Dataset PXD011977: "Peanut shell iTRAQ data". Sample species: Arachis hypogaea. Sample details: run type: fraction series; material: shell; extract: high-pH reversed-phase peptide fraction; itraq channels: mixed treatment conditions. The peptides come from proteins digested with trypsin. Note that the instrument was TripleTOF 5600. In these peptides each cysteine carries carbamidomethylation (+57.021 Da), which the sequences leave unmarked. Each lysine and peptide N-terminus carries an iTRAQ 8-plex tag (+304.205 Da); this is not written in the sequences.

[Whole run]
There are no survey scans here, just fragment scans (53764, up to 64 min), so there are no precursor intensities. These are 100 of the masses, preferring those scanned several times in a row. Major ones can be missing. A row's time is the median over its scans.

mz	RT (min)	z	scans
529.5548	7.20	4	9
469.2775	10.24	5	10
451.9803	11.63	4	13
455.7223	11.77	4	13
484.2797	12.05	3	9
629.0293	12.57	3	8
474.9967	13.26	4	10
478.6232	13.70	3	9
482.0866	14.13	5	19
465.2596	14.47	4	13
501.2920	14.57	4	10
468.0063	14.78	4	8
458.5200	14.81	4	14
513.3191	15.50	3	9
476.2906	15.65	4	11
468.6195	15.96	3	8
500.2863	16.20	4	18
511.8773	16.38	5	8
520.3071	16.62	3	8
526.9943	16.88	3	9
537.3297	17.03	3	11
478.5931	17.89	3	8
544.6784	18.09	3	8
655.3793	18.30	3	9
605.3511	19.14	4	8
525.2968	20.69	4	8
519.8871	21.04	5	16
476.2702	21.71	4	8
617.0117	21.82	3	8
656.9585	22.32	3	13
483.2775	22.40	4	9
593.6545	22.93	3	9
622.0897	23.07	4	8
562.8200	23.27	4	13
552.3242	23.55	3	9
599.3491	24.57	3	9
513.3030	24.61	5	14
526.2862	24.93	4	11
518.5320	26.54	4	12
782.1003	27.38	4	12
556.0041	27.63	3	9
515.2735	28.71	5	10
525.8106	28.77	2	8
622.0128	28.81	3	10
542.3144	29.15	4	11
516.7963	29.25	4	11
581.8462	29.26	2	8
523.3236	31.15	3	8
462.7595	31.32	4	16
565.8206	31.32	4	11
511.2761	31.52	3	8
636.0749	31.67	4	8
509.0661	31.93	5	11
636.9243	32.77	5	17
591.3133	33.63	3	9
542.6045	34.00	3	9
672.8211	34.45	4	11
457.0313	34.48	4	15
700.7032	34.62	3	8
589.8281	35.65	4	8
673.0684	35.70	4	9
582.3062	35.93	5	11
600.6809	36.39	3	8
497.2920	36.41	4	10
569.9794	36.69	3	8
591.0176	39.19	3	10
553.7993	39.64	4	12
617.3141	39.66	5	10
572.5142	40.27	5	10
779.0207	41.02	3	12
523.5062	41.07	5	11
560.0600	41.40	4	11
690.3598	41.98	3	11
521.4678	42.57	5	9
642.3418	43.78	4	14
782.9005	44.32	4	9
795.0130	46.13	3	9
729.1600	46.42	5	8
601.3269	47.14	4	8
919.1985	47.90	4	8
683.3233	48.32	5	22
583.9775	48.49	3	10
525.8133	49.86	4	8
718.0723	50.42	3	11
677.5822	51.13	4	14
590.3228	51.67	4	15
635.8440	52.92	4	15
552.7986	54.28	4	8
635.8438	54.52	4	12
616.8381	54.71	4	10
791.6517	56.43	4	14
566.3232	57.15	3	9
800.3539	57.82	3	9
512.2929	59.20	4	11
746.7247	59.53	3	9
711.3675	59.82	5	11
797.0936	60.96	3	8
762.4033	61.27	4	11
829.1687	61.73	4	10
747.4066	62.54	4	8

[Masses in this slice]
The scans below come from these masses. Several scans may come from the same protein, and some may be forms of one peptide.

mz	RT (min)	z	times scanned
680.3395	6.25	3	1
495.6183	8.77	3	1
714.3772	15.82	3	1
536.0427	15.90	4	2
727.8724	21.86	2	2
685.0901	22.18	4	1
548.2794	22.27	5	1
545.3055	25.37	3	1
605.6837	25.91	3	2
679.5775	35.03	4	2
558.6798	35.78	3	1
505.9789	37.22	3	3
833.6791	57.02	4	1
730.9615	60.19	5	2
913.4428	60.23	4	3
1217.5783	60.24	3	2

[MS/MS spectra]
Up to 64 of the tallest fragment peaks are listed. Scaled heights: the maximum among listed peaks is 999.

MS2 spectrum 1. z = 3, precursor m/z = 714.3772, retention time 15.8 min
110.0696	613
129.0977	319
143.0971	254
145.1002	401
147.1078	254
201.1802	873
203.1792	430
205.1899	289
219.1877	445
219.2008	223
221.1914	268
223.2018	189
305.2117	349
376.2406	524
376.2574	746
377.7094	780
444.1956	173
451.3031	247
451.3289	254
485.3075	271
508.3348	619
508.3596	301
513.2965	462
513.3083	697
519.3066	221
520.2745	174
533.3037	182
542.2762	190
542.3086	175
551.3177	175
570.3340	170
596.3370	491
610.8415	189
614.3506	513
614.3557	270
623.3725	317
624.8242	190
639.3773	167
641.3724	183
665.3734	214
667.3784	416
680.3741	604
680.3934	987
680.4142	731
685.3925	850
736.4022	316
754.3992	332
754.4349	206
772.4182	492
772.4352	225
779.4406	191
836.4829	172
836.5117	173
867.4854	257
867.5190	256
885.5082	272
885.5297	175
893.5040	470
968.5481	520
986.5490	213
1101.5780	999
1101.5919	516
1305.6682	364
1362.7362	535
Candidate sequences: {"AHTASLTDFGGVGDGK": "99%"}
Protein: Rhamnogalacturonase A/B/Epimerase-like pectate lyase domain-containing protein (Ahy_A04g018112, A0A445DCW4)
Ion assignments:
508.33 y(2)
623.37 y(3)
680.39 y(4)
836.48 y(6)
893.50 y(7)
513.31 b(2)
614.36 b(3)
685.39 b(4)
772.42 b(5)
885.51 b(6)
986.55 b(7)
1101.58 b(8)
624.82 b(9)^2+
1305.67 b(10)
596.34 b(3)-H2O
667.38 b(4)-H2O
377.71 b(5)-H2O^2+
867.49 b(6)-H2O
968.55 b(7)-H2O
485.31 a(2)
110.07 imm H
305.21 intact tag

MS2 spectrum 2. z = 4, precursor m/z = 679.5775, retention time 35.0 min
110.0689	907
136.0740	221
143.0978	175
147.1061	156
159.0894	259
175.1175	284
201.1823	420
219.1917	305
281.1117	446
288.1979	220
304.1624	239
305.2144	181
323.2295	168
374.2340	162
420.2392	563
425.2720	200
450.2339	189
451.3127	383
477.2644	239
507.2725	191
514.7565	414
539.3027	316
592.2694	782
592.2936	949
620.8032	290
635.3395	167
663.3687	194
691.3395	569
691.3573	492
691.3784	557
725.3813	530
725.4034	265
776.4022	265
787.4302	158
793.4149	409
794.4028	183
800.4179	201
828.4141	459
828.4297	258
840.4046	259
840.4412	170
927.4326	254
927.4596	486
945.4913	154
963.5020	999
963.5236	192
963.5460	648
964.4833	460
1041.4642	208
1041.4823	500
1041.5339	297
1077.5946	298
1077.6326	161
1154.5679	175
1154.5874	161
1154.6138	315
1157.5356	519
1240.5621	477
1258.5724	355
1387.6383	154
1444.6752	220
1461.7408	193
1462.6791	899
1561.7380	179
Candidate sequences: {"GDDVHAEETFGVLNSDWNHLR": "99%"}
Protein: Glycoside hydrolase family 5 domain-containing protein (Ahy_A02g005385, A0A445E6U9)
Ion assignments:
175.12 y(1)
288.20 y(2)
539.30 y(4)
725.38 y(5)
840.40 y(6)
927.43 y(7)
1041.48 y(8)
1154.57 y(9)
477.26 b(2)
592.29 b(3)
691.36 b(4)
828.41 b(5)
450.23 b(6)^2+
514.76 b(7)^2+
1157.54 b(8)
1258.57 b(9)
1462.68 b(11)
1561.74 b(12)
1240.56 b(9)-H2O
620.80 b(9)-H2O^2+
1387.64 b(10)-H2O
1444.68 b(11)-H2O
800.42 a(5)
304.16 internal-FGV
110.07 imm H
159.09 imm W
305.21 intact tag

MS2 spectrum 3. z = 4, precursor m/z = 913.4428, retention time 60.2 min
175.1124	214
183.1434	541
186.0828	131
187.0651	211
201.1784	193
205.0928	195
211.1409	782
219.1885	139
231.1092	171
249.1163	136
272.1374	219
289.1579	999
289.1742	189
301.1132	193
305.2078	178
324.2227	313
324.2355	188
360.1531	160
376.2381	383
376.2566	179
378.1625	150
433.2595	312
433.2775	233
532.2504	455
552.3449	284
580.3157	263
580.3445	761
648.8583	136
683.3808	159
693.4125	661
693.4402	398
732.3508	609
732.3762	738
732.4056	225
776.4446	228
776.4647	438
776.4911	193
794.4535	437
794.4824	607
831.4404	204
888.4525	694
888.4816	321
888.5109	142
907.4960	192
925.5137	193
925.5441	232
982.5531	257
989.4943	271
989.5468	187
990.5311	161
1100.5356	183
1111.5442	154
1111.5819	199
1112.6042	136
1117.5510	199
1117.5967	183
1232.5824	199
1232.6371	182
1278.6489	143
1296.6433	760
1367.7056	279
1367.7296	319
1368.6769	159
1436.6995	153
Candidate sequences: {"AGFLTMGENAAPLIFTEFGFDQTGVSIQDNR": "99%"}
Protein: Glycoside hydrolase family 5 domain-containing protein (Ahy_A02g005385, A0A445E6U9)
Ion assignments:
289.16 y(2)
532.25 y(4)
732.35 y(6)
831.44 y(7)
888.45 y(8)
989.49 y(9)
1117.55 y(10)
1232.58 y(11)
1436.70 y(13)
376.26 b(1)
433.28 b(2)
580.34 b(3)
693.41 b(4)
794.48 b(5)
925.51 b(6)
1111.58 b(8)
1296.64 b(10)
1367.71 b(11)
272.14 y(2)-NH3
1100.54 y(10)-NH3
776.46 b(5)-H2O
907.50 b(6)-H2O
1278.65 b(10)-H2O
552.34 a(3)
301.11 internal-GEN

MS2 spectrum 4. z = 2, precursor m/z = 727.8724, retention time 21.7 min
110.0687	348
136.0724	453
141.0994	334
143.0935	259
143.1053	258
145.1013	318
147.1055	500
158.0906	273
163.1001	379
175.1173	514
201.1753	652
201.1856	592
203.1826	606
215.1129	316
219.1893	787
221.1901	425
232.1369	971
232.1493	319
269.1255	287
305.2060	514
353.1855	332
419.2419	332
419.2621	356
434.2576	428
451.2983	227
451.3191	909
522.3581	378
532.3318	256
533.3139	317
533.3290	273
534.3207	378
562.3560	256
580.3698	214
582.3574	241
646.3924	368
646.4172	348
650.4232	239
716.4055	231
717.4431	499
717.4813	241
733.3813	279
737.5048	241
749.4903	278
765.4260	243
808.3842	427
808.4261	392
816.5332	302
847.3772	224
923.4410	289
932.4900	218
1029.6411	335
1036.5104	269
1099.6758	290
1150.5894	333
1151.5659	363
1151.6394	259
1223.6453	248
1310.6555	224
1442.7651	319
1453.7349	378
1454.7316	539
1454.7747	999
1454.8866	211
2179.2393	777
Candidate sequences: {"NLDSLNFDGR": "90%"}
Protein: Enoyl reductase (ER) domain-containing protein (Ahy_B10g100987, A0A444WY58)
Ion assignments:
175.12 y(1)
232.14 y(2)
808.38 y(7)
1036.51 y(9)
419.26 b(1)
532.33 b(2)
1223.65 b(8)
158.09 y(1)-NH3
215.11 y(2)-NH3
1454.73 p

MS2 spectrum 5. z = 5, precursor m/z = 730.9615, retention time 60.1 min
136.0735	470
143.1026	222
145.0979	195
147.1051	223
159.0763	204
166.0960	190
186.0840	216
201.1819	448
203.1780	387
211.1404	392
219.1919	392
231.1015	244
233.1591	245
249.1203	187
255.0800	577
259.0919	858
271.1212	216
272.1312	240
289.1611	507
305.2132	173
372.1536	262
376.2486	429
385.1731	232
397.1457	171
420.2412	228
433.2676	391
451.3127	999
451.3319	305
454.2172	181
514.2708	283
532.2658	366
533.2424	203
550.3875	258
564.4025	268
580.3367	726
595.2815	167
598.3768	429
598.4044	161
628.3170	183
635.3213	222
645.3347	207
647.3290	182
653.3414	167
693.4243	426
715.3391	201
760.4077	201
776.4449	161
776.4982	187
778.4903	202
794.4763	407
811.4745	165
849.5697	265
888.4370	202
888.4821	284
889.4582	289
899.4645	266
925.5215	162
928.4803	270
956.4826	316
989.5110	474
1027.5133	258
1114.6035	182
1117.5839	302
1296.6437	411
The same neutral mass as scan 3, at another charge and at about the same time. Recurring here: that scan's b(3), b(4), b(5), b(6), b(10), y(2), y(8) and y(9).
Candidate sequences: {"AGFLTMGENAAPLIFTEFGFDQTGVSIQDNR": "90%"}
Protein: Glycoside hydrolase family 5 domain-containing protein (Ahy_A02g005385, A0A445E6U9)
Ion assignments:
289.16 y(2)
645.33 y(5)
888.44 y(8)
989.51 y(9)
376.25 b(1)
433.27 b(2)
580.34 b(3)
693.42 b(4)
794.48 b(5)
925.52 b(6)
1296.64 b(10)
272.13 y(2)-NH3
628.32 y(5)-NH3
715.34 y(6)-NH3
372.15 internal-GENA
305.21 intact tag

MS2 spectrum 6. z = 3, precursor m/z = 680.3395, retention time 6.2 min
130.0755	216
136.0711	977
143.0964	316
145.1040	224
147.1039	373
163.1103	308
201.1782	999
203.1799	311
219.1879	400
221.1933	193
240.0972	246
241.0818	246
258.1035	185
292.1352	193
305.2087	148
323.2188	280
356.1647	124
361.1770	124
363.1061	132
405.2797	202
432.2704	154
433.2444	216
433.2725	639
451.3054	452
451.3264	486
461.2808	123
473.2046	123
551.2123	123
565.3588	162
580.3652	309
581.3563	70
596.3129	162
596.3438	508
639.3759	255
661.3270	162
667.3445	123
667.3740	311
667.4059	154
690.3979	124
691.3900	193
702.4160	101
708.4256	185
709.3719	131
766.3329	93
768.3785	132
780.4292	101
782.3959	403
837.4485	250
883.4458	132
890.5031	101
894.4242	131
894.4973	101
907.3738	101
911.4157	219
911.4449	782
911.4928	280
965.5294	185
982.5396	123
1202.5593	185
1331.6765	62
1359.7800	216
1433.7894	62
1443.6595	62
Candidate sequences: {"QYAN(+0.98)EYQEQEK": "99%"}
Protein: 60S ribosomal protein (Ahy_B05g074249, A0A444YYB3)
Ion assignments:
451.33 y(1)
580.37 y(2)
708.43 y(3)
837.45 y(4)
965.53 y(5)
433.27 b(1)
596.34 b(2)
667.37 b(3)
782.40 b(4)
911.44 b(5)
1202.56 b(7)
690.40 y(3)-H2O
691.39 y(3)-NH3
894.42 b(5)-NH3
405.28 a(1)
639.38 a(3)
883.45 a(5)

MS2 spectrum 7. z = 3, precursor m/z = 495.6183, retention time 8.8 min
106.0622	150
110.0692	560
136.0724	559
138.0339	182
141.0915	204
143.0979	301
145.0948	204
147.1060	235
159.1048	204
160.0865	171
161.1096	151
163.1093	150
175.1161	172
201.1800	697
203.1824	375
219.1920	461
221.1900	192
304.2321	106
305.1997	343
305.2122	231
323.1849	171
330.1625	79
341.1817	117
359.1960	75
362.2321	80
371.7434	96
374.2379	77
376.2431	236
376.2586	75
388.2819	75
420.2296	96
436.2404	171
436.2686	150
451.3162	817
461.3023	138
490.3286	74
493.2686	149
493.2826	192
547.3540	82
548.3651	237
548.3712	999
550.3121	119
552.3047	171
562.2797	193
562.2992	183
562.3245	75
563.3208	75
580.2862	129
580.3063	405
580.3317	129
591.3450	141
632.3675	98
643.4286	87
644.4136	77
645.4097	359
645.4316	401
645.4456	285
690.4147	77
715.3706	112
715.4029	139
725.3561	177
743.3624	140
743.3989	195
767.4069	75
Candidate sequences: {"MGSYPPPK": "99%"}
Protein: a variant or close relative of Enoyl reductase (ER) domain-containing protein (Ahy_B10g100987, A0A444WY58)
Ion assignments:
451.32 y(1)
548.37 y(2)
645.43 y(3)
371.74 y(4)^2+
493.27 b(2)
580.31 b(3)
743.36 b(4)
562.30 b(3)-H2O
725.36 b(4)-H2O
552.30 a(3)
715.37 a(4)
305.21 intact tag

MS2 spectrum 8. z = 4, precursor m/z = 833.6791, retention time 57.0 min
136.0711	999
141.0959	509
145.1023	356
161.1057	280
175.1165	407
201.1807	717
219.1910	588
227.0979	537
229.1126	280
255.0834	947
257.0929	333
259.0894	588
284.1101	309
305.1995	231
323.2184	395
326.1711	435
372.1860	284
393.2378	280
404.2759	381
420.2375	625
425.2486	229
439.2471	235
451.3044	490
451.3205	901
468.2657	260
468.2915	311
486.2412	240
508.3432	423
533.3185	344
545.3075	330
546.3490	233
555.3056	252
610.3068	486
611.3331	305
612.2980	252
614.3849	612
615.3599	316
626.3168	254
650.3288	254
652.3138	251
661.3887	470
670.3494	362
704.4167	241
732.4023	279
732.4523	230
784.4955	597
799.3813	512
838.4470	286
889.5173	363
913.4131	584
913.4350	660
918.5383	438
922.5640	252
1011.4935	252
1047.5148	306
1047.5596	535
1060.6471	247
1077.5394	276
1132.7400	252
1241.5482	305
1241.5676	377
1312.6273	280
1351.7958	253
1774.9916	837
Candidate sequences: {"YSN(+0.98)ENVNDALVELDVPEVIEGIYK": "90%"}
Protein: Glycoside hydrolase family 5 domain-containing protein (Ahy_A02g005385, A0A445E6U9)
Ion assignments:
451.32 y(1)
614.38 y(2)
784.50 y(4)
1351.80 y(9)
555.31 b(2)
670.35 b(3)
799.38 b(4)
913.41 b(5)
1241.57 b(8)
1312.63 b(9)
652.31 b(3)-H2O

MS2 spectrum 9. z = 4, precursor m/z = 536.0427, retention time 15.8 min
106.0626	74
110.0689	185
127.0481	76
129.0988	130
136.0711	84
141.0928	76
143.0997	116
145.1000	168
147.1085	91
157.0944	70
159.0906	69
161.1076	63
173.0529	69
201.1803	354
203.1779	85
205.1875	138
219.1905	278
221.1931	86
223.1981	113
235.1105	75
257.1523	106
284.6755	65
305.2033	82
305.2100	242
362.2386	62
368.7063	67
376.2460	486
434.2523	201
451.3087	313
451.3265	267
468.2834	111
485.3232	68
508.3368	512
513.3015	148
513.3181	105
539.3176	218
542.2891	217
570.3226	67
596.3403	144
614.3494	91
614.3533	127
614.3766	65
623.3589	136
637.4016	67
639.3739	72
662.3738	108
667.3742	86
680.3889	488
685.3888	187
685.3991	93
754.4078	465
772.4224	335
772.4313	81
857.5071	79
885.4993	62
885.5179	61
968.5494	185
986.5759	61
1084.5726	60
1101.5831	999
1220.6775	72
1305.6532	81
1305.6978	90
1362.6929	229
The same neutral mass as scan 1, in a different charge state and at about the same time. Shared peaks include that scan's b(4), b(5), b(6), b(8), b(10), y(2), y(3) and y(4).
Candidate sequences: {"AHTASLTDFGGVGDGK": "99%"}
Protein: Rhamnogalacturonase A/B/Epimerase-like pectate lyase domain-containing protein (Ahy_A04g018112, A0A445DCW4)
Ion assignments:
451.33 y(1)
508.34 y(2)
623.36 y(3)
680.39 y(4)
376.25 b(1)
513.30 b(2)
614.35 b(3)
685.39 b(4)
772.42 b(5)
885.52 b(6)
986.58 b(7)
1101.58 b(8)
1305.65 b(10)
1362.69 b(11)
662.37 y(4)-H2O
596.34 b(3)-H2O
667.37 b(4)-H2O
754.41 b(5)-H2O
434.25 b(6)-H2O^2+
968.55 b(7)-H2O
542.29 b(8)-H2O^2+
485.32 a(2)
857.51 a(6)
173.05 internal-GD
110.07 imm H
305.21 intact tag

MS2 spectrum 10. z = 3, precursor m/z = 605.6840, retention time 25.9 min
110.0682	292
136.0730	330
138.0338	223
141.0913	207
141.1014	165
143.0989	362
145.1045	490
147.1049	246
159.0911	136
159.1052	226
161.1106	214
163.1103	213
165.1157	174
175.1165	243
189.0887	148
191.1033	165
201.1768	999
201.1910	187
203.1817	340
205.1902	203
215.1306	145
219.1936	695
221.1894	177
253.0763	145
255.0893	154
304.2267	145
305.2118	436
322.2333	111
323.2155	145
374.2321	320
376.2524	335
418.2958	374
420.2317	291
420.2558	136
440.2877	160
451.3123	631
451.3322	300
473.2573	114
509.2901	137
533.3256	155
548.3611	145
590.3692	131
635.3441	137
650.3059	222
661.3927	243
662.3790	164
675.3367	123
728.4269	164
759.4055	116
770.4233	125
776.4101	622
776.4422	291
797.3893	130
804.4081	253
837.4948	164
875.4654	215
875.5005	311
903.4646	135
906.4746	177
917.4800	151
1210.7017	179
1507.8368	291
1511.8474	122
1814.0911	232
Candidate sequences: {"DLGADVVINYK": "99%"}
Protein: Enoyl reductase (ER) domain-containing protein (Ahy_B10g100987, A0A444WY58)
Ion assignments:
451.31 y(1)
728.43 y(3)
420.23 b(1)
533.33 b(2)
661.39 b(4)
776.41 b(5)
875.47 b(6)
136.07 imm Y
305.21 intact tag

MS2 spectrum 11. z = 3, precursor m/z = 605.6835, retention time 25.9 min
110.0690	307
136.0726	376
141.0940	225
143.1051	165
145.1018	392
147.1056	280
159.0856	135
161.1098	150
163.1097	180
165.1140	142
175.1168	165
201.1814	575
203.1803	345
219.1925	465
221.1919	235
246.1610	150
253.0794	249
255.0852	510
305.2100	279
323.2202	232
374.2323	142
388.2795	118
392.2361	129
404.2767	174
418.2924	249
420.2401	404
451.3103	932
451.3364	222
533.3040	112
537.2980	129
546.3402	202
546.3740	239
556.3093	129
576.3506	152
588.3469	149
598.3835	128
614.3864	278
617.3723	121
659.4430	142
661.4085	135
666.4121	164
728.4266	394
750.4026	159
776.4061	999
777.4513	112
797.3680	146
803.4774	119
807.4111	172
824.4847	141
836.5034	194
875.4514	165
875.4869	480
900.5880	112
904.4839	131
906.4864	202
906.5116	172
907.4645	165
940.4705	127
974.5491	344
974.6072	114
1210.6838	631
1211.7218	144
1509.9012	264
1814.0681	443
The same precursor as scan 10 and at about the same time. Recurring here: that scan's b(1), b(5), y(1) and y(3).
Candidate sequences: {"DLGADVVINYK": "99%"}
Protein: Enoyl reductase (ER) domain-containing protein (Ahy_B10g100987, A0A444WY58)
Ion assignments:
451.31 y(1)
614.39 y(2)
728.43 y(3)
420.24 b(1)
776.41 b(5)
875.49 b(6)
974.55 b(7)
824.48 y(4)-NH3

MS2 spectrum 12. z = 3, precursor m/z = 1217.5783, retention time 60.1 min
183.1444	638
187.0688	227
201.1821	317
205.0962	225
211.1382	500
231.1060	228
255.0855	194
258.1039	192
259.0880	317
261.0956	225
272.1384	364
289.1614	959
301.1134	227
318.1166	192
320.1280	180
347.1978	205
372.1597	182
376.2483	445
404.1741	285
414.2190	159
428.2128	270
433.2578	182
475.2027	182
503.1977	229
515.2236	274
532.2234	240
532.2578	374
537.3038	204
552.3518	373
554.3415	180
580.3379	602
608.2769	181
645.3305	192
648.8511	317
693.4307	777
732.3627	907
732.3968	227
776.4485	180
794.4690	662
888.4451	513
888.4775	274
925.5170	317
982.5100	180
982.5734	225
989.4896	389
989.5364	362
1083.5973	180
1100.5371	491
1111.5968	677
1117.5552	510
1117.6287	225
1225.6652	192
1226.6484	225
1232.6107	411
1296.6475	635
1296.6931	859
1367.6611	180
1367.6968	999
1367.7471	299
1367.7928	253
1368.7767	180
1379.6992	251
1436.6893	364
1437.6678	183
Same neutral mass as scan 3, in a different charge state and at about the same time. The peaks in common include that scan's b(11), y(2), y(4), y(6), y(8), y(9), y(10) and y(13).
Candidate sequences: {"AGFLTMGENAAPLIFTEFGFDQTGVSIQDNR": "99%"}
Protein: Glycoside hydrolase family 5 domain-containing protein (Ahy_A02g005385, A0A445E6U9)
Ion assignments:
289.16 y(2)
532.26 y(4)
645.33 y(5)
732.36 y(6)
888.45 y(8)
989.49 y(9)
1117.56 y(10)
1232.61 y(11)
1436.69 y(13)
376.25 b(1)
580.34 b(3)
693.43 b(4)
794.47 b(5)
925.52 b(6)
1111.60 b(8)
1296.65 b(10)
1367.70 b(11)
272.14 y(2)-NH3
515.22 y(4)-NH3
1100.54 y(10)-NH3
608.28 y(11)-NH3^2+
776.45 b(5)-H2O
552.35 a(3)
205.10 internal-GF
301.11 internal-GEN

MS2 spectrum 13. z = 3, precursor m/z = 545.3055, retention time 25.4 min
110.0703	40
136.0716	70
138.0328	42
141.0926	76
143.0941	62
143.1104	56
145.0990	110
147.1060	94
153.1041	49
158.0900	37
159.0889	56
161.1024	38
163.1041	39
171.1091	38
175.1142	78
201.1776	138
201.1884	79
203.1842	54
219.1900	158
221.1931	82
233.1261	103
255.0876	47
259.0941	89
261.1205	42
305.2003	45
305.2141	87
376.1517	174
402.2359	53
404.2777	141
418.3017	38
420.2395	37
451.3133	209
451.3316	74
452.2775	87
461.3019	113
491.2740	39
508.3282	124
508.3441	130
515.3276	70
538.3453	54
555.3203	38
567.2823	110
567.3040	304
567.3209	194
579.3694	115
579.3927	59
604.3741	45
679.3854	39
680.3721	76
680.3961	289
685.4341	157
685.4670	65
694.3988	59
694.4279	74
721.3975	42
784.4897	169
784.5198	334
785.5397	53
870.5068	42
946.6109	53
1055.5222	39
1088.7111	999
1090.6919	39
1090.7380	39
Candidate sequences: {"FDLPYDAGK": "99%"}
Protein: Nucleoporin Nup133/Nup155-like N-terminal domain-containing protein (Ahy_A07g031076, A0A445C2T7)
Ion assignments:
451.31 y(1)
508.34 y(2)
579.37 y(3)
694.40 y(4)
452.28 b(1)
567.30 b(2)
680.40 b(3)
1055.52 b(6)
420.24 y(5)-H2O^2+

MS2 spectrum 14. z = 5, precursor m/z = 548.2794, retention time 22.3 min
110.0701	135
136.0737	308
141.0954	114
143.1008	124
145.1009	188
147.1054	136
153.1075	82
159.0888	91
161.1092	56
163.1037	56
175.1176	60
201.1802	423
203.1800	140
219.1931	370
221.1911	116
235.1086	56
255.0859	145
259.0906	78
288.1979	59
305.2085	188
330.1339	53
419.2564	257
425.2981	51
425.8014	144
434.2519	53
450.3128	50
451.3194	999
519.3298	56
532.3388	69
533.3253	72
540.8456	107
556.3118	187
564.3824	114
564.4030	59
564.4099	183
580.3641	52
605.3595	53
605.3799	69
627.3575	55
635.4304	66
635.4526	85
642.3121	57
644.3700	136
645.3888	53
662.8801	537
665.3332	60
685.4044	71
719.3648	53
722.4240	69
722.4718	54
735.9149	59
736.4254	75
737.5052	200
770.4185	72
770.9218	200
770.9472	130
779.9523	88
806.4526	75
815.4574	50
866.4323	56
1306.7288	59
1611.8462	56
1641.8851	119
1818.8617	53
Candidate sequences: {"NHYVEGGDAGNRENYINELIR": "90%"}
Protein: 60S ribosomal protein (Ahy_B05g074249, A0A444YYB3)
Ion assignments:
175.12 y(1)
288.20 y(2)
644.37 y(5)
419.26 b(1)
556.31 b(2)
719.36 b(3)
627.36 y(5)-NH3
110.07 imm H
136.07 imm Y
305.21 intact tag

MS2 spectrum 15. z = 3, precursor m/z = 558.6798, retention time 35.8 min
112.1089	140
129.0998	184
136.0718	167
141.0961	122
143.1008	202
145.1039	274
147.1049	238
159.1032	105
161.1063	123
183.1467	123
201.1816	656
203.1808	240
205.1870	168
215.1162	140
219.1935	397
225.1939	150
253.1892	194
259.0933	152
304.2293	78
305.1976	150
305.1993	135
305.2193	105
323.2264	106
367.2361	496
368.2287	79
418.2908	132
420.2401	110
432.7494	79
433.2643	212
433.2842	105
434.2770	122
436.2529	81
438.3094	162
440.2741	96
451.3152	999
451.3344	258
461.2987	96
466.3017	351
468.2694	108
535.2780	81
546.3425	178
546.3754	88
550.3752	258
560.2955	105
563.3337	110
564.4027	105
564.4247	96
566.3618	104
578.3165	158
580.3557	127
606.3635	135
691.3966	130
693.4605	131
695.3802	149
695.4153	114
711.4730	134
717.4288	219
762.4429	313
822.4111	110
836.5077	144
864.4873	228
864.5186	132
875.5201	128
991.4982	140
Candidate sequences: {"QIFNGVFLK": "99%"}
Protein: 60S ribosomal protein (Ahy_B05g074249, A0A444YYB3)
Ion assignments:
451.32 y(1)
564.40 y(2)
711.47 y(3)
434.28 y(5)^2+
433.26 b(1)
864.49 b(5)
693.46 y(3)-H2O

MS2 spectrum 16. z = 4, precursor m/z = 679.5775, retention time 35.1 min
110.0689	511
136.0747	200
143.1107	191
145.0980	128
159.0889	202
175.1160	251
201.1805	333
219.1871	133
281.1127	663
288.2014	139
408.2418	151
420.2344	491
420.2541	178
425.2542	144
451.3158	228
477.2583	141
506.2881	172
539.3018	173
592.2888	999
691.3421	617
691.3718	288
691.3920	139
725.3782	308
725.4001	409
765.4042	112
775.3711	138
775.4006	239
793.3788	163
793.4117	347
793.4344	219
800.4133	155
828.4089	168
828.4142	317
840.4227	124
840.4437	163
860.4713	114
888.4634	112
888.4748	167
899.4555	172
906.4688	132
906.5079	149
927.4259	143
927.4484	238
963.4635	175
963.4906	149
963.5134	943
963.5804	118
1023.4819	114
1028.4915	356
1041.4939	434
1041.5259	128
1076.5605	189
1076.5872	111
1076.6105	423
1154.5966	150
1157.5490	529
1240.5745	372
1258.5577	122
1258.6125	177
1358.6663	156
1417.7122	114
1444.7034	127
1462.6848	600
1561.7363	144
The same precursor as scan 2 and at about the same time. Shared peaks include scan 2's b(12), y(1), y(2), y(4), y(5), y(6), y(7) and y(8).
Candidate sequences: {"GDDVHAEETFGVLNSDWNHLR": "99%"}
Protein: Glycoside hydrolase family 5 domain-containing protein (Ahy_A02g005385, A0A445E6U9)
Ion assignments:
175.12 y(1)
288.20 y(2)
425.25 y(3)
539.30 y(4)
725.38 y(5)
840.42 y(6)
927.45 y(7)
1041.49 y(8)
477.26 b(2)
592.29 b(3)
828.41 b(5)
899.46 b(6)
1028.49 b(7)
1157.55 b(8)
1462.68 b(11)
1561.74 b(12)
408.24 y(3)-NH3
1023.48 y(8)-H2O
1240.57 b(9)-H2O
800.41 a(5)
110.07 imm H
159.09 imm W

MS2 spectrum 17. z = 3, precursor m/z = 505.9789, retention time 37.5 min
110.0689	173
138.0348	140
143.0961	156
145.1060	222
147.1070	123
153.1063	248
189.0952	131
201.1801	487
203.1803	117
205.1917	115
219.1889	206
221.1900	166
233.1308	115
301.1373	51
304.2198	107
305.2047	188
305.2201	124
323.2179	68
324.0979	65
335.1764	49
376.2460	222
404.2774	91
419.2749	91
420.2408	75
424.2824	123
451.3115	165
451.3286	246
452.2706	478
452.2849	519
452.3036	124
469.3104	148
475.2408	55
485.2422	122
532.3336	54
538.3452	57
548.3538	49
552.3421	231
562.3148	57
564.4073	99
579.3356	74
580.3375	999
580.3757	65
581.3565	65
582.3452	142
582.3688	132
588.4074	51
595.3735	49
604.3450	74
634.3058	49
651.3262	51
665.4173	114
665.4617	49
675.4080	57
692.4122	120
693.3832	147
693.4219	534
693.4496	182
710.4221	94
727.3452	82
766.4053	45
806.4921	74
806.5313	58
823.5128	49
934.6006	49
Candidate sequences: {"FQLLQMK": "99%"}
Protein: Glycoside hydrolase family 5 domain-containing protein (Ahy_A02g005385, A0A445E6U9)
Ion assignments:
451.31 y(1)
582.37 y(2)
710.42 y(3)
823.51 y(4)
452.28 b(1)
580.34 b(2)
693.42 b(3)
806.49 b(4)
692.41 y(3)-H2O
693.38 y(3)-NH3
675.41 b(3)-H2O
424.28 a(1)
552.34 a(2)
665.42 a(3)

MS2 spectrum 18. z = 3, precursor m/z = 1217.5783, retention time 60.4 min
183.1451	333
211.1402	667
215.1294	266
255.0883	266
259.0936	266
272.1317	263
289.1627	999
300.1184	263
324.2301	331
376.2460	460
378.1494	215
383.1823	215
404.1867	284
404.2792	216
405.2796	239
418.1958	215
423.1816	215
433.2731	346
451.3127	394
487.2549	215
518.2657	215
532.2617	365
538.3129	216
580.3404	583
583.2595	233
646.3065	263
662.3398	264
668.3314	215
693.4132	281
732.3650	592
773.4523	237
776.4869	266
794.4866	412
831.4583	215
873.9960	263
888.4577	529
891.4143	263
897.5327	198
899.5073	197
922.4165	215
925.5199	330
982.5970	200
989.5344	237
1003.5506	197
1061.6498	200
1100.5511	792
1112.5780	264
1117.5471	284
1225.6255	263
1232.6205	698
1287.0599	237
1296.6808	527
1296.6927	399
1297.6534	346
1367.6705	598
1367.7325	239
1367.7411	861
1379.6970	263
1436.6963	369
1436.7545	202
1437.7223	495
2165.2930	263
The same precursor as scan 12 and at about the same time. The peaks in common include that scan's b(5), b(6), b(11), y(2), y(6), y(8), y(10) and y(13).
Candidate sequences: {"AGFLTMGENAAPLIFTEFGFDQTGVSIQDNR": "99%"}
Protein: Glycoside hydrolase family 5 domain-containing protein (Ahy_A02g005385, A0A445E6U9)
Ion assignments:
289.16 y(2)
404.19 y(3)
732.37 y(6)
888.46 y(8)
1117.55 y(10)
1436.70 y(13)
376.25 b(1)
433.27 b(2)
580.34 b(3)
693.41 b(4)
794.49 b(5)
925.52 b(6)
1225.63 b(9)
1296.68 b(10)
1367.67 b(11)
272.13 y(2)-NH3
1100.55 y(10)-NH3
405.28 a(2)
324.23 internal-PLI

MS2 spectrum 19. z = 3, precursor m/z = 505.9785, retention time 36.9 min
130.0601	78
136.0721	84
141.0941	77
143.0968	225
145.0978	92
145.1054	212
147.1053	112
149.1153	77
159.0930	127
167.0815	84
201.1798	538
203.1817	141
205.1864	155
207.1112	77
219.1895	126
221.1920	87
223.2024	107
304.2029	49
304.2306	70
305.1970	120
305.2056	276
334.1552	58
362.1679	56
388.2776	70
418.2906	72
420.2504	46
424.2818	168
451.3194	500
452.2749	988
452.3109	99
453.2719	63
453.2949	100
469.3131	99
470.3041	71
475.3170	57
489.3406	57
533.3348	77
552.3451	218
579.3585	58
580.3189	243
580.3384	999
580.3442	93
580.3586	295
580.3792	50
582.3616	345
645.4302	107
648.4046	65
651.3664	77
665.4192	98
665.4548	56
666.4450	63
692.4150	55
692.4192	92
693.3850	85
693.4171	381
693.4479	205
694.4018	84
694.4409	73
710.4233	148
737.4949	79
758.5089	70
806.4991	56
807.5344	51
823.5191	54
The same precursor as scan 17. Recurring here: scan 17's b(1), b(2), b(3), b(4), y(1), y(2) and y(3).
Candidate sequences: {"FQLLQMK": "99%"}
Protein: Glycoside hydrolase family 5 domain-containing protein (Ahy_A02g005385, A0A445E6U9)
Ion assignments:
451.32 y(1)
582.36 y(2)
710.42 y(3)
452.27 b(1)
580.34 b(2)
693.42 b(3)
806.50 b(4)
693.39 y(3)-NH3
424.28 a(1)
552.35 a(2)
665.42 a(3)

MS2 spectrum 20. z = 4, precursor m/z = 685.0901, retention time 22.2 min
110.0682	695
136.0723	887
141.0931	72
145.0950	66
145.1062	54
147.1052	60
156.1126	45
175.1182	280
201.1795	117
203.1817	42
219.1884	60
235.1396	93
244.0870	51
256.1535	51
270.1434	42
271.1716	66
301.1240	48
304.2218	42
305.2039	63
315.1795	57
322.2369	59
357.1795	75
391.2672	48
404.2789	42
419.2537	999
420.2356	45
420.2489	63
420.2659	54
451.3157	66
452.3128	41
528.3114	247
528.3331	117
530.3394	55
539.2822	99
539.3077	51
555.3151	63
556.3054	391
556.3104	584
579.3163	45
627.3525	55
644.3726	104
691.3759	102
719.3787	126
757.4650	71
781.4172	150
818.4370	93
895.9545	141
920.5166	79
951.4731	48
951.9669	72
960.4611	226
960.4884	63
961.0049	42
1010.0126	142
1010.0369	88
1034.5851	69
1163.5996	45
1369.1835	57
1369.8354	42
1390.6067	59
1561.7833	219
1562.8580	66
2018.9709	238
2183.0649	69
Same neutral mass as scan 14, in a different charge state and at about the same time. Recurring here: scan 14's b(1), b(2), b(3), y(1) and y(5).
Candidate sequences: {"NHYVEGGDAGNRENYINELIR": "99%"}
Protein: 60S ribosomal protein (Ahy_B05g074249, A0A444YYB3)
Ion assignments:
175.12 y(1)
530.34 y(4)
644.37 y(5)
757.47 y(6)
920.52 y(7)
1163.60 y(9)
1561.78 y(13)
781.42 y(13)^2+
895.95 y(16)^2+
960.46 y(17)^2+
2018.97 y(18)
1010.01 y(18)^2+
419.25 b(1)
556.31 b(2)
719.38 b(3)
818.44 b(4)
271.17 y(2)-NH3
627.35 y(5)-NH3
951.47 y(17)-H2O^2+
951.97 y(17)-NH3^2+
539.28 b(2)-NH3
270.14 b(2)-NH3^2+
391.27 a(1)
528.31 a(2)
691.38 a(3)
1369.18 p^2+

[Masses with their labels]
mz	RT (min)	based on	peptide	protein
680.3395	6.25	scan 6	QYAN(+0.98)EYQEQEK	60S ribosomal protein (A0A444YYB3)
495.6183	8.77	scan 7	MGSYPPPK	a variant or close relative of Enoyl reductase (ER) domain-containing protein (A0A444WY58)
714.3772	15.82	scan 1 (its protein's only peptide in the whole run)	AHTASLTDFGGVGDGK	Rhamnogalacturonase A/B/Epimerase-like pectate lyase domain-containing protein (A0A445DCW4) (rests on one peptide)
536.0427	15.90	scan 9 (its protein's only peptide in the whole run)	AHTASLTDFGGVGDGK	Rhamnogalacturonase A/B/Epimerase-like pectate lyase domain-containing protein (A0A445DCW4) (rests on one peptide)
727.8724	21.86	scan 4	NLDSLNFDGR	Enoyl reductase (ER) domain-containing protein (A0A444WY58)
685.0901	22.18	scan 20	NHYVEGGDAGNRENYINELIR	60S ribosomal protein (A0A444YYB3)
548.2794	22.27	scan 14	NHYVEGGDAGNRENYINELIR	60S ribosomal protein (A0A444YYB3)
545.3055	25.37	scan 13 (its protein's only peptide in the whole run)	FDLPYDAGK	Nucleoporin Nup133/Nup155-like N-terminal domain-containing protein (A0A445C2T7) (rests on one peptide)
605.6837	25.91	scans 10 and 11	DLGADVVINYK	Enoyl reductase (ER) domain-containing protein (A0A444WY58)
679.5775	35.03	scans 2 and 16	GDDVHAEETFGVLNSDWNHLR	Glycoside hydrolase family 5 domain-containing protein (A0A445E6U9)
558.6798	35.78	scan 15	QIFNGVFLK	60S ribosomal protein (A0A444YYB3)
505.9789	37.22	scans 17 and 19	FQLLQMK	Glycoside hydrolase family 5 domain-containing protein (A0A445E6U9)
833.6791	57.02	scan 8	YSN(+0.98)ENVNDALVELDVPEVIEGIYK	Glycoside hydrolase family 5 domain-containing protein (A0A445E6U9)
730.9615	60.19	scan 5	AGFLTMGENAAPLIFTEFGFDQTGVSIQDNR	Glycoside hydrolase family 5 domain-containing protein (A0A445E6U9)
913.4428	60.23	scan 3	AGFLTMGENAAPLIFTEFGFDQTGVSIQDNR	Glycoside hydrolase family 5 domain-containing protein (A0A445E6U9)
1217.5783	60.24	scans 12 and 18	AGFLTMGENAAPLIFTEFGFDQTGVSIQDNR	Glycoside hydrolase family 5 domain-containing protein (A0A445E6U9)

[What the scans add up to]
- Scans 2, 3, 5, 8, 12, 16, 17, 18 and 19: 4 peptides of Glycoside hydrolase family 5 domain-containing protein (Ahy_A02g005385, A0A445E6U9). These scans cover residues 97-120, 304-334, 363-383 and 391-397 of its 542 residues.
- Scans 4, 7, 10 and 11: 3 peptides of Enoyl reductase (ER) domain-containing protein (Ahy_B10g100987, A0A444WY58) or of its close relatives.
- Scans 6, 14, 15 and 20: 3 peptides of 60S ribosomal protein (Ahy_B05g074249, A0A444YYB3). These scans cover residues 51-61, 111-119 and 220-240 of its 243 residues.